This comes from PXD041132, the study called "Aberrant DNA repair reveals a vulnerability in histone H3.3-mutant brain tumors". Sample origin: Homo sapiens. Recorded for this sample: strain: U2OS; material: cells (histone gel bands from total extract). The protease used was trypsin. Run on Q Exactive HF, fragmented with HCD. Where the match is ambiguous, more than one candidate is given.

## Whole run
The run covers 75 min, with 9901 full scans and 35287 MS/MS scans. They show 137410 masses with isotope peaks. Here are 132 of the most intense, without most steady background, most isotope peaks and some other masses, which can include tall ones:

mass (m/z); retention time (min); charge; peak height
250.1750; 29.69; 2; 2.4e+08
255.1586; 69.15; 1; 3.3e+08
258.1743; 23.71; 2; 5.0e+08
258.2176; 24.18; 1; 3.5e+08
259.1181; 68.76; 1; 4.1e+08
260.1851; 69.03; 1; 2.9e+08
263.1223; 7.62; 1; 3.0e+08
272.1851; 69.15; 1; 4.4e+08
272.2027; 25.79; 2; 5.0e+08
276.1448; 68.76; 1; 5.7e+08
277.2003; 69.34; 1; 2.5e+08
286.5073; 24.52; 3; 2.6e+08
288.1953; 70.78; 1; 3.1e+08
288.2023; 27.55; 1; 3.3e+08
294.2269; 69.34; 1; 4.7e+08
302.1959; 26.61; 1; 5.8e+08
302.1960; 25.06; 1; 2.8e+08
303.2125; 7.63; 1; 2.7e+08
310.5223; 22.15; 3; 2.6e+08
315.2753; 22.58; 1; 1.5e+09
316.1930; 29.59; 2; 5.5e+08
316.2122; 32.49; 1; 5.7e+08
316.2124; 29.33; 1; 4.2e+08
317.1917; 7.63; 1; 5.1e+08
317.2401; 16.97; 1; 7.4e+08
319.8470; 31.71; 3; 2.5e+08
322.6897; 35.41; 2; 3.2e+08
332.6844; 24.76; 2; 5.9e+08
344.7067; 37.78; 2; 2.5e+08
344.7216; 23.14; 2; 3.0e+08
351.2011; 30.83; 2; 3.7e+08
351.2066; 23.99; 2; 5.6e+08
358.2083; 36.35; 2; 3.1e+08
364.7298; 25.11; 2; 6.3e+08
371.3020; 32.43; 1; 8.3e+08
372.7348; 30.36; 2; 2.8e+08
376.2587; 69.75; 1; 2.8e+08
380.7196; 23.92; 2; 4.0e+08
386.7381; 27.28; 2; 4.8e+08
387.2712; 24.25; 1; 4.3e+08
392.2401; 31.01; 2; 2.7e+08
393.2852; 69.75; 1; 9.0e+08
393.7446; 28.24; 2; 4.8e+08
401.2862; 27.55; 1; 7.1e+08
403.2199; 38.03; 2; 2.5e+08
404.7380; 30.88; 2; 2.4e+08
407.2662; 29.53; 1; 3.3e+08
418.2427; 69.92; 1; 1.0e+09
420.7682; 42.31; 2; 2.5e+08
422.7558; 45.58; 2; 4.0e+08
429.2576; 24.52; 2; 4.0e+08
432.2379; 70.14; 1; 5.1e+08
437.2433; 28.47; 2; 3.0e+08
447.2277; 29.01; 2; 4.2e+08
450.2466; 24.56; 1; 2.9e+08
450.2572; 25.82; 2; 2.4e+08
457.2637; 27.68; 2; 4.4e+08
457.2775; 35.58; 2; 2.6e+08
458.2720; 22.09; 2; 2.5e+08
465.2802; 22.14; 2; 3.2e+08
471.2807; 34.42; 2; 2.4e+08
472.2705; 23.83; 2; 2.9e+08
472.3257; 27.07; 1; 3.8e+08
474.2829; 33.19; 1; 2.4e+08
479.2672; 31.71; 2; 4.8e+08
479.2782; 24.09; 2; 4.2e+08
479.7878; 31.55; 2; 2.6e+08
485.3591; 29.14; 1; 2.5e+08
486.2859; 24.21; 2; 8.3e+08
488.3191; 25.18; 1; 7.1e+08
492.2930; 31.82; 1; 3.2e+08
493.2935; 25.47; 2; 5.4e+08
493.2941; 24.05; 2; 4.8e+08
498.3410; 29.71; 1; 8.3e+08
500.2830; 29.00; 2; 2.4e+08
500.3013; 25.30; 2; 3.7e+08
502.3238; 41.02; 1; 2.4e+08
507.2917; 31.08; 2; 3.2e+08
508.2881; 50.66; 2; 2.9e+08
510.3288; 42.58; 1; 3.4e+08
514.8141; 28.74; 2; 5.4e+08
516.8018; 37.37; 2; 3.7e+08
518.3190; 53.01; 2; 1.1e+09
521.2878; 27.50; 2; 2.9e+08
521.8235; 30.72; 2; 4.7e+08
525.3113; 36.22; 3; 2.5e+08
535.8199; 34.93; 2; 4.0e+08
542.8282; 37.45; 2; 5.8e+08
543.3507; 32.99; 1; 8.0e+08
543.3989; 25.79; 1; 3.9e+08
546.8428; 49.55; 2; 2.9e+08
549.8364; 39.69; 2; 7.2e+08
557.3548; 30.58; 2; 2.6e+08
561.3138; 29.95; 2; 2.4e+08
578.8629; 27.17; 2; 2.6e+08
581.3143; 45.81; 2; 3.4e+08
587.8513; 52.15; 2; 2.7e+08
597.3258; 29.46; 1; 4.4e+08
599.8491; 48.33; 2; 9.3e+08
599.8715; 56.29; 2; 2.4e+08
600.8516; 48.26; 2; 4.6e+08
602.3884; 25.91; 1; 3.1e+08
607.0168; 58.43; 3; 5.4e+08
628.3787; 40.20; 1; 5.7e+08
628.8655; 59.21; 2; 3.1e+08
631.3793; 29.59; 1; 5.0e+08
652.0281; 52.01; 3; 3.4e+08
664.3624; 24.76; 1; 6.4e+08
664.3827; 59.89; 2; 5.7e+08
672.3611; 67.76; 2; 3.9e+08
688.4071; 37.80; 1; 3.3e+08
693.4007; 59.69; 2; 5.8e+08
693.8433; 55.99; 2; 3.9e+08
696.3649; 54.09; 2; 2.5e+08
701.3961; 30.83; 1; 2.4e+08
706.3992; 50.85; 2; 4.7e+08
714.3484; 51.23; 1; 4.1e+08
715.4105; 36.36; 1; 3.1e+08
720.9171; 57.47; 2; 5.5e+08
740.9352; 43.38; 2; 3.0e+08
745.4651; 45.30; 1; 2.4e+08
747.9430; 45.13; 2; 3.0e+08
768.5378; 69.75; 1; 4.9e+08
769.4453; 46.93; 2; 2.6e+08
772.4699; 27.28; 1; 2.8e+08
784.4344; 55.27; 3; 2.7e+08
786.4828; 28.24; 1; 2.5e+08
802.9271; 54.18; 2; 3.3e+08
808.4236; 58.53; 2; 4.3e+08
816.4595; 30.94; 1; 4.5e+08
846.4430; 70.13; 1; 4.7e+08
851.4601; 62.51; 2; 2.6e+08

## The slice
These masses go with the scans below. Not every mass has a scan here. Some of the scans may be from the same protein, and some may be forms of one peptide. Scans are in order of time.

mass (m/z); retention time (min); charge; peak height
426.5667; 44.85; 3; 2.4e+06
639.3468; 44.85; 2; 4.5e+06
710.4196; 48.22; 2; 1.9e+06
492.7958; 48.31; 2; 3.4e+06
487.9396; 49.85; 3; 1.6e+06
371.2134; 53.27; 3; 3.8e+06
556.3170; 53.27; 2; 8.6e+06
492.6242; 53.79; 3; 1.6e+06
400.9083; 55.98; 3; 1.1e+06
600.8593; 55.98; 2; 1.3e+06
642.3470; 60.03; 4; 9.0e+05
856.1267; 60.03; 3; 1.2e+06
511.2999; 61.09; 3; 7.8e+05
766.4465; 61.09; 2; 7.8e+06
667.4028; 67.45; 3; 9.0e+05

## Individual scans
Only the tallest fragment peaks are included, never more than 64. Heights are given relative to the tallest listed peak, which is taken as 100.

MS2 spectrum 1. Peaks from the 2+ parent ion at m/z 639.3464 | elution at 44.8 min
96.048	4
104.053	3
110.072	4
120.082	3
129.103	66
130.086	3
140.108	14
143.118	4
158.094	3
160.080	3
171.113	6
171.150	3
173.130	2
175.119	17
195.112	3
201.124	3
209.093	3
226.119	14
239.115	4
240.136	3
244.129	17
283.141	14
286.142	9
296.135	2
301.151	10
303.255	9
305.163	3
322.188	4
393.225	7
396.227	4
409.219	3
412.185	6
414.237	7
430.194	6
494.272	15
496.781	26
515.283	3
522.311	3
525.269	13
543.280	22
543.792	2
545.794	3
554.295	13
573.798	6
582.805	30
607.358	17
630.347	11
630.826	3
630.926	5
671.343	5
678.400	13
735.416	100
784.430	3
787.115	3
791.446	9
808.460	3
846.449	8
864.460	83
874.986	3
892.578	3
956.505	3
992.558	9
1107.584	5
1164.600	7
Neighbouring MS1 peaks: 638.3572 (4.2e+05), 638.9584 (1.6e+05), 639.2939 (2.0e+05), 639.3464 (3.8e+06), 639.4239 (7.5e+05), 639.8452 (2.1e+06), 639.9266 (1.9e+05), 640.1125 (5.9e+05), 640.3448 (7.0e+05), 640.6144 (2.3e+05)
Candidate peptides:
1. IGDKEGALTAFR | 0.99
Annotation: 175.119 y1+ +R, 322.188 y2+ +F, 393.225 y3+ +A, 494.272 y4+ +T, 607.358 y5+ +L, 678.400 y6+ +A, 735.416 y7+ +G, 864.460 y8+ +E, 992.558 y9+ +K, 496.781 y9++, 1107.584 y10+ +D, 554.295 y10++, 1164.600 y11+ +G, 582.805 y11++, 171.113 b2+ +IG, 286.142 b3+ +D, 414.237 b4+ +K, 543.280 b5+ +E, 671.343 b7+ +GA, 784.430 b8+ +L, 956.505 b10+ +TA, 158.094 y1-NH3+, 305.163 y2-NH3+, 846.449 y8-H2O+, 573.798 y11-H2O++, 396.227 b4-H2O+, 525.269 b5-H2O+, 143.118 a2+, 515.283 a5+, 630.347 prec-H2O++, 244.129 int(DK), 301.151 int(GDK), 430.194 int(GDKE), 120.082 immonium F

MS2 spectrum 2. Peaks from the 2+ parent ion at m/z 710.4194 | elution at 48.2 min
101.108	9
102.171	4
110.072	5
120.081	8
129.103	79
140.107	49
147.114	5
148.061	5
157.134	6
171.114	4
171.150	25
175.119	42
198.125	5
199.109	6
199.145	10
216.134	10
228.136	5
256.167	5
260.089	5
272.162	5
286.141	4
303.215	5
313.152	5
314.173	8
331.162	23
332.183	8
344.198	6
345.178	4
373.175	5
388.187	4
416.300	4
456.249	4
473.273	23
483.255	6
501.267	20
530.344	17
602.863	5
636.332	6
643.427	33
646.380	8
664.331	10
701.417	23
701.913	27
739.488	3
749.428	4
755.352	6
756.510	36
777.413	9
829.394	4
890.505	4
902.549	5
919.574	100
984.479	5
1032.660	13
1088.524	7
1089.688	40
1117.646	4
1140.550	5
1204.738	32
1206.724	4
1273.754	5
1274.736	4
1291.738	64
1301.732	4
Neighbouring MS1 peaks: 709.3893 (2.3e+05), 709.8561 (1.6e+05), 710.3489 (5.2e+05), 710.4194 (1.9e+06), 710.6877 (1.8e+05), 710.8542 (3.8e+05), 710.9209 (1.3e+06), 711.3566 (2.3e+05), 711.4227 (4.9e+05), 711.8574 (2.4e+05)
Candidate peptides:
1. KSDGIYIINLKR | 0.99
Annotation: 175.119 y1+ +R, 303.215 y2+ +K, 416.300 y3+ +L, 530.344 y4+ +N, 643.427 y5+ +I, 756.510 y6+ +I, 919.574 y7+ +Y, 1032.660 y8+ +I, 1089.688 y9+ +G, 602.863 y10++ +D, 1291.738 y11+ +S, 646.380 y11++, 216.134 b2+ +KS, 331.162 b3+ +D, 388.187 b4+ +G, 501.267 b5+ +I, 664.331 b6+ +Y, 777.413 b7+ +I, 890.505 b8+ +I, 739.488 y6-NH3+, 902.549 y7-NH3+, 198.125 b2-H2O+, 199.109 b2-NH3+, 313.152 b3-H2O+, 483.255 b5-H2O+, 101.108 a1+, 473.273 a5+, 701.417 prec-H2O++, 701.913 prec-NH3++, 171.114 int(GI), 228.136 int(IN), 260.089 int(SDG), 286.141 int(DGI), 373.175 int(SDGI)

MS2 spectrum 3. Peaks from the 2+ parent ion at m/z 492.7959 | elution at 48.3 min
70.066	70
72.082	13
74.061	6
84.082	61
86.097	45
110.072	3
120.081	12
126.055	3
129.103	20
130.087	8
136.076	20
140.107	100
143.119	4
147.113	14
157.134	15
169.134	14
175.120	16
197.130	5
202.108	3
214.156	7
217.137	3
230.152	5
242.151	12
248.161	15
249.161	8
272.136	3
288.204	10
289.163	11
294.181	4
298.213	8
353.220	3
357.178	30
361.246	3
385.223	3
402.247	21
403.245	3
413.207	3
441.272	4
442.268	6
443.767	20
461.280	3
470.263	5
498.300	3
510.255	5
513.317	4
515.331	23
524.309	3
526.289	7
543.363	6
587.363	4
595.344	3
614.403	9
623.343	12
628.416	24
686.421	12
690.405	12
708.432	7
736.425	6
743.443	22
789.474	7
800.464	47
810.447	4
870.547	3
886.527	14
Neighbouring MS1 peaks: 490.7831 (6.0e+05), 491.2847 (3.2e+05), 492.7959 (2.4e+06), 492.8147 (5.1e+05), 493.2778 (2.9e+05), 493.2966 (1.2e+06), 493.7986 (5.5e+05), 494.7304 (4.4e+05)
Candidate peptides:
1. K[+56.0262]GDLLLNR | 0.85
Annotation: 175.120 y1+ +R, 289.163 y2+ +N, 402.247 y3+ +L, 515.331 y4+ +L, 628.416 y5+ +L, 743.443 y6+ +D, 800.464 y7+ +G, 242.151 b2+ +K[+56.0262]G, 357.178 b3+ +D, 470.263 b4+ +L, 272.136 y2-NH3+, 385.223 y3-NH3+, 498.300 y4-NH3+, 157.134 a1+, 214.156 a2+, 442.268 a4+, 86.097 immonium L/I

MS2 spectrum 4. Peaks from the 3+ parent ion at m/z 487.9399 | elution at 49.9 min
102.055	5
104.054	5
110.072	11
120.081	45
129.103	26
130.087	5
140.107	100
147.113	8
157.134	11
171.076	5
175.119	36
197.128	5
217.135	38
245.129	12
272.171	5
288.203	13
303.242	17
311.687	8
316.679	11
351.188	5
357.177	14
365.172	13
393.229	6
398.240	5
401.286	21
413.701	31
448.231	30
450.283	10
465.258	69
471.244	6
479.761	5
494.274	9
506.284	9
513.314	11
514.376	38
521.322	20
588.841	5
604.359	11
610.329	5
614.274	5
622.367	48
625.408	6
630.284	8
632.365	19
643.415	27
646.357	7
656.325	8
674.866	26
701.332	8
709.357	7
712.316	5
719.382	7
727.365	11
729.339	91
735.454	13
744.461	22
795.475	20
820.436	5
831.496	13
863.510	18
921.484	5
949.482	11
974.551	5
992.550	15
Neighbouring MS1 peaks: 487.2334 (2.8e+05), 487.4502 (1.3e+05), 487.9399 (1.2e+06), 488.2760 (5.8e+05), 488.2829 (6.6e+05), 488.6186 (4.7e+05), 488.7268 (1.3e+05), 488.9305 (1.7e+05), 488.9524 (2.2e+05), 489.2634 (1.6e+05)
Compared with scan 1, this peptide measures about 184.12 Da heavier. Moved by the same mass, divided by the ion's charge: scan 1's y9++ to 588.841 (y10++ here), y10++ to 646.357 (y11++ here), y11++ to 674.866 (y12++ here).
Candidate peptides:
1. IGDK[+56.0262]EGALTAFRK | 0.90
Annotation: 147.113 y1+ +K, 450.283 y3+ +FR, 521.322 y4+ +A, 622.367 y5+ +T, 311.687 y5++, 735.454 y6+ +L, 863.510 y8+ +GA, 992.550 y9+ +E, 588.841 y10++ +K[+56.0262], 646.357 y11++ +D, 674.866 y12++ +G, 656.325 b6+, 727.365 b7+ +A, 129.103 y1-H2O+, 130.087 y1-NH3+, 217.135 y3-NH3++, 604.359 y5-H2O+, 974.551 y9-H2O+, 709.357 b7-H2O+, 357.177 int(GDK[+56.0262]), 102.055 immonium E, 120.081 immonium F

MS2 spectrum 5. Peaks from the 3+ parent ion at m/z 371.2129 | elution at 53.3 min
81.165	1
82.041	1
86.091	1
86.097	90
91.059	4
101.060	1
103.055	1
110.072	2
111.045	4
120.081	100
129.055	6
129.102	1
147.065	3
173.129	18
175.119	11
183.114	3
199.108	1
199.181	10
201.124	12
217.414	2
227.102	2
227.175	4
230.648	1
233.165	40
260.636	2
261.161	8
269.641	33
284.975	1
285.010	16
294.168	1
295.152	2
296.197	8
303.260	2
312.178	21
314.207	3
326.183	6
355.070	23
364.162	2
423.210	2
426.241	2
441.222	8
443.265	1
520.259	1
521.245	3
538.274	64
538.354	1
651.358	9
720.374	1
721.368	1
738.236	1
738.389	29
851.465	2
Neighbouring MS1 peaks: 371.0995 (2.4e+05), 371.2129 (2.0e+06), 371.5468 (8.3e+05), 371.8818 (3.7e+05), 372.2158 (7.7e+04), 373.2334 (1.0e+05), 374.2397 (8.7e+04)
Candidate peptides:
1. FLLSLPEHR | 0.99
Annotation: 175.119 y1+ +R, 312.178 y2+ +H, 441.222 y3+ +E, 538.274 y4+ +P, 269.641 y4++, 651.358 y5+ +L, 326.183 y5++, 738.389 y6+ +S, 426.241 y7++ +L, 261.161 b2+ +FL, 294.168 y2-H2O+, 295.152 y2-NH3+, 423.210 y3-H2O+, 520.259 y4-H2O+, 521.245 y4-NH3+, 260.636 y4-H2O++, 720.374 y6-H2O+, 721.368 y6-NH3+, 443.265 b4-H2O+, 233.165 a2+, 173.129 int(LS-CO), 183.114 int(LS-H2O), 199.108 int(PE-CO), 199.181 int(LL-CO), 201.124 int(LS), 227.102 int(PE), 227.175 int(LL), 296.197 int(LLS-H2O), 314.207 int(LLS), 364.162 int(PEH), 86.097 immonium L/I, 110.072 immonium H, 120.081 immonium F

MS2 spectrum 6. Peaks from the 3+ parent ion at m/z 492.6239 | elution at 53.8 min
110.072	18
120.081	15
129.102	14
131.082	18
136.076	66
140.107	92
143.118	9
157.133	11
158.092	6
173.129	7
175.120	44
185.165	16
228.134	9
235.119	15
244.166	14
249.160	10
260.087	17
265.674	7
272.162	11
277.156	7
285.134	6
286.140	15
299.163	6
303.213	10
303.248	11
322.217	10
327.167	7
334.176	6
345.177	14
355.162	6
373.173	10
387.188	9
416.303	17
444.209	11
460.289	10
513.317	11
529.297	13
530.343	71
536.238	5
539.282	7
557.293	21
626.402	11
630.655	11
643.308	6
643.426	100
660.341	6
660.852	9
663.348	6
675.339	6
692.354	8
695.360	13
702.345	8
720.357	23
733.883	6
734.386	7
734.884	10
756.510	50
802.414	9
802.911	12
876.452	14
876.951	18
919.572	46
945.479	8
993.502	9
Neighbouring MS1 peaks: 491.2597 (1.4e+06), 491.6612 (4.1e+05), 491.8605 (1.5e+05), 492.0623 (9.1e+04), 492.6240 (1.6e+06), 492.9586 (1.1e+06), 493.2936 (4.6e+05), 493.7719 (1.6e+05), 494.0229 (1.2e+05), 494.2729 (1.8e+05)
Against scan 2, the neutral mass is about 56.03 Da heavier. Shared peaks include scan 2's y1+, y2+, y3+, y4+, y5+, y6+ and y7+. Shifted by that mass: scan 2's b2+ to 272.162, b3+ to 387.188, b4+ to 444.209, b5+ to 557.293, b6+ to 720.357.
Candidate peptides:
1. [+56.0262]-KSDGIYIINLKR | 0.60
2. K[+56.0262]SDGIYIINLKR | 0.20
Localization is not certain.
Annotation (top candidate): 175.120 y1+ +R, 303.213 y2+ +K, 416.303 y3+ +L, 530.343 y4+ +N, 265.674 y4++, 643.426 y5+ +I, 322.217 y5++, 756.510 y6+ +I, 919.572 y7+ +Y, 460.289 y7++, 272.162 b2+ +[+56.0262]-KS, 387.188 b3+ +D, 444.209 b4+ +G, 557.293 b5+ +I, 720.357 b6+ +Y, 158.092 y1-NH3+, 513.317 y4-NH3+, 626.402 y5-NH3+, 539.282 b5-H2O+, 702.345 b6-H2O+, 157.133 a1+, 244.166 a2+, 529.297 a5+, 228.134 int(IN), 249.160 int(IY-CO), 260.087 int(SDG), 277.156 int(IY), 286.140 int(DGI), 334.176 int(GIY), 373.173 int(SDGI), 136.076 immonium Y

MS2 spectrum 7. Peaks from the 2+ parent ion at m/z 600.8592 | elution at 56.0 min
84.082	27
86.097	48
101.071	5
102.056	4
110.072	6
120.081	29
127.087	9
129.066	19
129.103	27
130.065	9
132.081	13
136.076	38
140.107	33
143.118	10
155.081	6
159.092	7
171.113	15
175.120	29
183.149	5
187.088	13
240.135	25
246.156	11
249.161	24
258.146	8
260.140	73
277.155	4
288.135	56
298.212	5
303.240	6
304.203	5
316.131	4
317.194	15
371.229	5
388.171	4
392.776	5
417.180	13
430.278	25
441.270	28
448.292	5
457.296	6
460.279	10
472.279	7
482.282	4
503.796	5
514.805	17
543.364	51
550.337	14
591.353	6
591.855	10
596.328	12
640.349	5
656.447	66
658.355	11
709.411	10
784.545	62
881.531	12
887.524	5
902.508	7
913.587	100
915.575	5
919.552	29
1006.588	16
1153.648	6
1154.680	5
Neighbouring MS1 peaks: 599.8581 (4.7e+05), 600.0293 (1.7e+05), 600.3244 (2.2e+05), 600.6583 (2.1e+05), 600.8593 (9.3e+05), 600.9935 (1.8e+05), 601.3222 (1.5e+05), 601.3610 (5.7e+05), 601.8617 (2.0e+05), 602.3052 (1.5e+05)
Candidate peptides:
1. TWEKLLLAAR | 0.99
Annotation: 175.120 y1+ +R, 246.156 y2+ +A, 317.194 y3+ +A, 430.278 y4+ +L, 543.364 y5+ +L, 656.447 y6+ +L, 784.545 y7+ +K, 392.776 y7++, 913.587 y8+ +E, 457.296 y8++, 550.337 y9++ +W, 288.135 b2+ +TW, 417.180 b3+ +E, 658.355 b5+ +KL, 448.292 y8-H2O++, 640.349 b5-H2O+, 260.140 a2+, 591.855 prec-H2O++, 240.135 int(EK-H2O), 258.146 int(EK), 298.212 int(LLA), 316.131 int(WE), 371.229 int(EKL), 84.082 immonium K-NH3, 86.097 immonium L/I, 102.056 immonium E, 159.092 immonium W
Probably mixed in: LYGPTNFSPIINHVAR [z=3] - 277.155 b2+, 482.282 y4+, 596.328 y5+, 709.411 y6+, 919.552 y8+, 1006.588 y9+, 1153.648 y10+

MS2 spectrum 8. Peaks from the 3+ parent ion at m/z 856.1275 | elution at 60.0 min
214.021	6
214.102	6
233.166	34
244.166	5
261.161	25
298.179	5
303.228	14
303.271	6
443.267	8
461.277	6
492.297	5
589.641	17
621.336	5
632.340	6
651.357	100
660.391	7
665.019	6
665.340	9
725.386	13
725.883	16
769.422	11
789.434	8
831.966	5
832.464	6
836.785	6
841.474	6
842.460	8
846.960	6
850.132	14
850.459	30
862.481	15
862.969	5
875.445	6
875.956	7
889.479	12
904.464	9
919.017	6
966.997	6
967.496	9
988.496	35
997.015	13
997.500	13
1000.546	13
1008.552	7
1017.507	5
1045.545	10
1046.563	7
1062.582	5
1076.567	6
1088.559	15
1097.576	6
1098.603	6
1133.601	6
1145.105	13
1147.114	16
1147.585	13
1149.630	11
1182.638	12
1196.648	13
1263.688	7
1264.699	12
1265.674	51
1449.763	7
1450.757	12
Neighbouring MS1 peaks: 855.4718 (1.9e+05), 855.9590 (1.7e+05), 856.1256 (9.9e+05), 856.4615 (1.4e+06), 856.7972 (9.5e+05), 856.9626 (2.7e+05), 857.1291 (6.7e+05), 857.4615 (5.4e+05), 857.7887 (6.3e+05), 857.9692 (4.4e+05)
Candidate peptides:
1. FLLSLPEHRGDAAVRDELMAAVR | 0.90
Annotation: 660.391 y6+, 789.434 y7+ +E, 904.464 y8+ +D, 651.357 y12++, 997.015 y18++, 261.161 b2+ +FL, 461.277 b4+ +LS, 1265.674 b11+, 831.966 b15++, 889.479 b16++ +D, 1147.114 b21++, 1196.648 b22++ +V, 875.445 y16-NH3++, 988.496 y18-NH3++, 1088.559 y20-NH3++, 1145.105 y21-NH3++, 443.267 b4-H2O+, 233.166 a2+, 850.132 prec-H2O+++, 850.459 prec-NH3+++, 298.179 int(SLP), 832.464 b15++ isotope

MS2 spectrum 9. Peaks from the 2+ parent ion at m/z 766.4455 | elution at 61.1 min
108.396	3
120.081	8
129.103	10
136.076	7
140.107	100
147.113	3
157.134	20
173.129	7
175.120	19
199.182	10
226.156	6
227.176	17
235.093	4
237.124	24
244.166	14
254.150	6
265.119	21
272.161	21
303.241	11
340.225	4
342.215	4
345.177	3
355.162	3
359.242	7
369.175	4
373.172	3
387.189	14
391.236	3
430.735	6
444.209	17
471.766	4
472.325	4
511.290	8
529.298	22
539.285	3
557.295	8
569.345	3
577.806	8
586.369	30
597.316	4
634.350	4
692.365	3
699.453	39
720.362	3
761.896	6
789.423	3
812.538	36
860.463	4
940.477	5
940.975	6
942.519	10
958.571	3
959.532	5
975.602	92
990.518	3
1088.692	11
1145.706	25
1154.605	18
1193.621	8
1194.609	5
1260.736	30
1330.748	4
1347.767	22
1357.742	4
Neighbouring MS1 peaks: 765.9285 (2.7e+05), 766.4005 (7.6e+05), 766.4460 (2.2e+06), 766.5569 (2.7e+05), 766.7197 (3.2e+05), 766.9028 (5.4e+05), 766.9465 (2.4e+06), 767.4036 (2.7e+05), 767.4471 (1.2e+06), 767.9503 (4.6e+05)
Candidate peptides:
1. K[+56.0262]SDGIYIINLK[+56.0262]R | 0.85
Annotation: 175.120 y1+ +R, 359.242 y2+ +K[+56.0262], 472.325 y3+ +L, 586.369 y4+ +N, 699.453 y5+ +I, 812.538 y6+ +I, 975.602 y7+ +Y, 1088.692 y8+ +I, 1145.706 y9+ +G, 1260.736 y10+ +D, 1347.767 y11+ +S, 272.161 b2+ +K[+56.0262]S, 387.189 b3+ +D, 444.209 b4+ +G, 557.295 b5+ +I, 720.362 b6+ +Y, 342.215 y2-NH3+, 569.345 y4-NH3+, 958.571 y7-NH3+, 1330.748 y11-NH3+, 254.150 b2-H2O+, 369.175 b3-H2O+, 539.285 b5-H2O+, 157.134 a1+, 244.166 a2+, 529.298 a5+, 692.365 a6+, 199.182 int(II-CO), 227.176 int(II), 373.172 int(SDGI), 136.076 immonium Y

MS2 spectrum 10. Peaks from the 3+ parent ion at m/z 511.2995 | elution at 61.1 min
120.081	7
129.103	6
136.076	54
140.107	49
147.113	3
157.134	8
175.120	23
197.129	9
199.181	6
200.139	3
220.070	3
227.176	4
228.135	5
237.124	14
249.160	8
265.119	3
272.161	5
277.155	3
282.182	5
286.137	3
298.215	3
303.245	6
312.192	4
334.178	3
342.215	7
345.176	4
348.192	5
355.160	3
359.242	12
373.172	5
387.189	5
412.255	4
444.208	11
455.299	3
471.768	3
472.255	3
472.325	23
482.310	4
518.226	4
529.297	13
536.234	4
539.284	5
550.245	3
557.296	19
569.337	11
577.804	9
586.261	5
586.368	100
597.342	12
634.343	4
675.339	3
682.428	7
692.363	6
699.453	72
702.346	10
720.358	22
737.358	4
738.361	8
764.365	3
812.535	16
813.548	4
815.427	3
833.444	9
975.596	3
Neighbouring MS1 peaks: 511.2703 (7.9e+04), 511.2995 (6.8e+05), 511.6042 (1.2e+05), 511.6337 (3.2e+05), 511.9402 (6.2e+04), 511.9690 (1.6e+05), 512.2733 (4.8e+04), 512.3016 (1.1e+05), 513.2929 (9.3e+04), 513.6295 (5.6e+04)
The same neutral mass as scan 9, at another charge and at about the same time. The peaks in common include that scan's b6+, y1+, y2+, y3+, y4+, y5+, y6+ and y7+.
Candidate peptides:
1. K[+56.0262]SDGIYIINLK[+56.0262]R | 0.50
2. [+56.0262]-KSDGIYIINLK[+56.0262]R | 0.30
Localization is not certain.
Annotation (top candidate): 175.120 y1+ +R, 359.242 y2+ +K[+56.0262], 472.325 y3+ +L, 586.368 y4+ +N, 699.453 y5+ +I, 812.535 y6+ +I, 975.596 y7+ +Y, 272.161 b2+ +K[+56.0262]S, 387.189 b3+ +D, 444.208 b4+ +G, 557.296 b5+ +I, 720.358 b6+ +Y, 833.444 b7+ +I, 342.215 y2-NH3+, 455.299 y3-NH3+, 569.337 y4-NH3+, 682.428 y5-NH3+, 539.284 b5-H2O+, 702.346 b6-H2O+, 815.427 b7-H2O+, 157.134 a1+, 529.297 a5+, 692.363 a6+, 199.181 int(II-CO), 200.139 int(IN-CO), 227.176 int(II), 228.135 int(IN), 249.160 int(IY-CO), 277.155 int(IY), 298.215 int(LK[+56.0262]), 334.178 int(GIY), 373.172 int(SDGI), 412.255 int(NLK[+56.0262]), 136.076 immonium Y

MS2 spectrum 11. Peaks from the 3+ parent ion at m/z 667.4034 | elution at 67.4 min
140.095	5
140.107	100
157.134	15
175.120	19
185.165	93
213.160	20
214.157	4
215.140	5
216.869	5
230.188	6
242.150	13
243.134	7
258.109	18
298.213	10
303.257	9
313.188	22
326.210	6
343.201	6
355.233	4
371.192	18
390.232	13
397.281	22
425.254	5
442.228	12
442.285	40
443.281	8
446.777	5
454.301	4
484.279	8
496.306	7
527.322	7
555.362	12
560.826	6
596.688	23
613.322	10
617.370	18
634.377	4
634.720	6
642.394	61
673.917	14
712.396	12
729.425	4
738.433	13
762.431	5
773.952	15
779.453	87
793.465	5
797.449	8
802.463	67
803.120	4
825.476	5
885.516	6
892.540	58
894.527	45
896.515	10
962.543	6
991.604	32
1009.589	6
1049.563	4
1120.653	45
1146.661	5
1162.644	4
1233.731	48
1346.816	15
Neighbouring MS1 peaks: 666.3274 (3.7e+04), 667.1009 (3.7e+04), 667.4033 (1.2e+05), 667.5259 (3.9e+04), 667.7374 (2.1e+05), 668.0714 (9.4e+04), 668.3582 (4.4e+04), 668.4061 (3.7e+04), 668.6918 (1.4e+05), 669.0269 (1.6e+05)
Candidate peptides:
1. VIK[+56.0262]GAEILEVLHSLPAVR | 0.90
Annotation: 175.120 y1+ +R, 442.285 y4+ +PAV, 555.362 y5+ +L, 642.394 y6+ +S, 779.453 y7+ +H, 390.232 y7++, 892.540 y8+ +L, 446.777 y8++, 991.604 y9+ +V, 496.306 y9++, 1120.653 y10+ +E, 560.826 y10++, 1233.731 y11+ +L, 617.370 y11++, 1346.816 y12+ +I, 673.917 y12++, 738.433 y13++ +E, 773.952 y14++ +A, 802.463 y15++ +G, 894.527 y16++ +K[+56.0262], 596.688 y16+++, 634.377 y17+++ +I, 213.160 b2+ +VI, 397.281 b3+ +K[+56.0262], 454.301 b4+ +G, 1009.589 b9+, 425.254 y4-NH3+, 313.188 y6-NH3++, 762.431 y7-NH3+, 729.425 y13-H2O++, 793.465 y15-H2O++, 885.516 y16-H2O++, 185.165 a2+, 214.157 int(K[+56.0262]G-CO), 215.140 int(EI-CO), 242.150 int(K[+56.0262]G), 243.134 int(EI), 258.109 int(GAE), 298.213 int(IK[+56.0262]), 355.233 int(IK[+56.0262]G), 371.192 int(GAEI), 442.228 int(K[+56.0262]GAE)

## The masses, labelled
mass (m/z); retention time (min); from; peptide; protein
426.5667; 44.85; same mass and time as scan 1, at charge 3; IGDKEGALTAFR; PSMD6
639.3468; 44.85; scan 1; IGDKEGALTAFR; PSMD6
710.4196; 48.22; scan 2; KSDGIYIINLKR; RPSA (or a close relative)
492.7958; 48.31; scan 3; K[+56.0262]GDLLLNR; PSMD6
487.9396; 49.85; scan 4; IGDK[+56.0262]EGALTAFRK; PSMD6
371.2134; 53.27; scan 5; FLLSLPEHR; PSMD6
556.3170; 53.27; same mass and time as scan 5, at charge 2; FLLSLPEHR; PSMD6
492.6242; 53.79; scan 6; [+56.0262]-KSDGIYIINLKR (uncertain); RPSA (or a close relative), if the peptide is right
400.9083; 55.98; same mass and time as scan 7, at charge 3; TWEKLLLAAR; RPSA (or a close relative)
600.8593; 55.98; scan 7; TWEKLLLAAR; RPSA (or a close relative)
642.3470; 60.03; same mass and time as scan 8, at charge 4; FLLSLPEHRGDAAVRDELMAAVR; PSMD6
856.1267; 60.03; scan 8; FLLSLPEHRGDAAVRDELMAAVR; PSMD6
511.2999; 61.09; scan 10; K[+56.0262]SDGIYIINLK[+56.0262]R (site uncertain); RPSA (or a close relative)
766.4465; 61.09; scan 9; K[+56.0262]SDGIYIINLK[+56.0262]R; RPSA (or a close relative)
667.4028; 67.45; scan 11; VIK[+56.0262]GAEILEVLHSLPAVR; PSMD6

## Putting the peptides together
- Scans 1, 3, 4, 5, 8 and 11: 6 peptides of 26S proteasome non-ATPase regulatory subunit 6 (PSMD6, Q15008). These scans cover residues 24-46, 114-126, 240-257 and 372-379 of its 389 residues.
- Scans 2, 7, 9 and 10: 2 peptides of Small ribosomal subunit protein uS2 (RPSA, P08865). These scans cover residues 42-63 of its 295 residues. Each could also come from a close relative. Scan 6 may belong here too.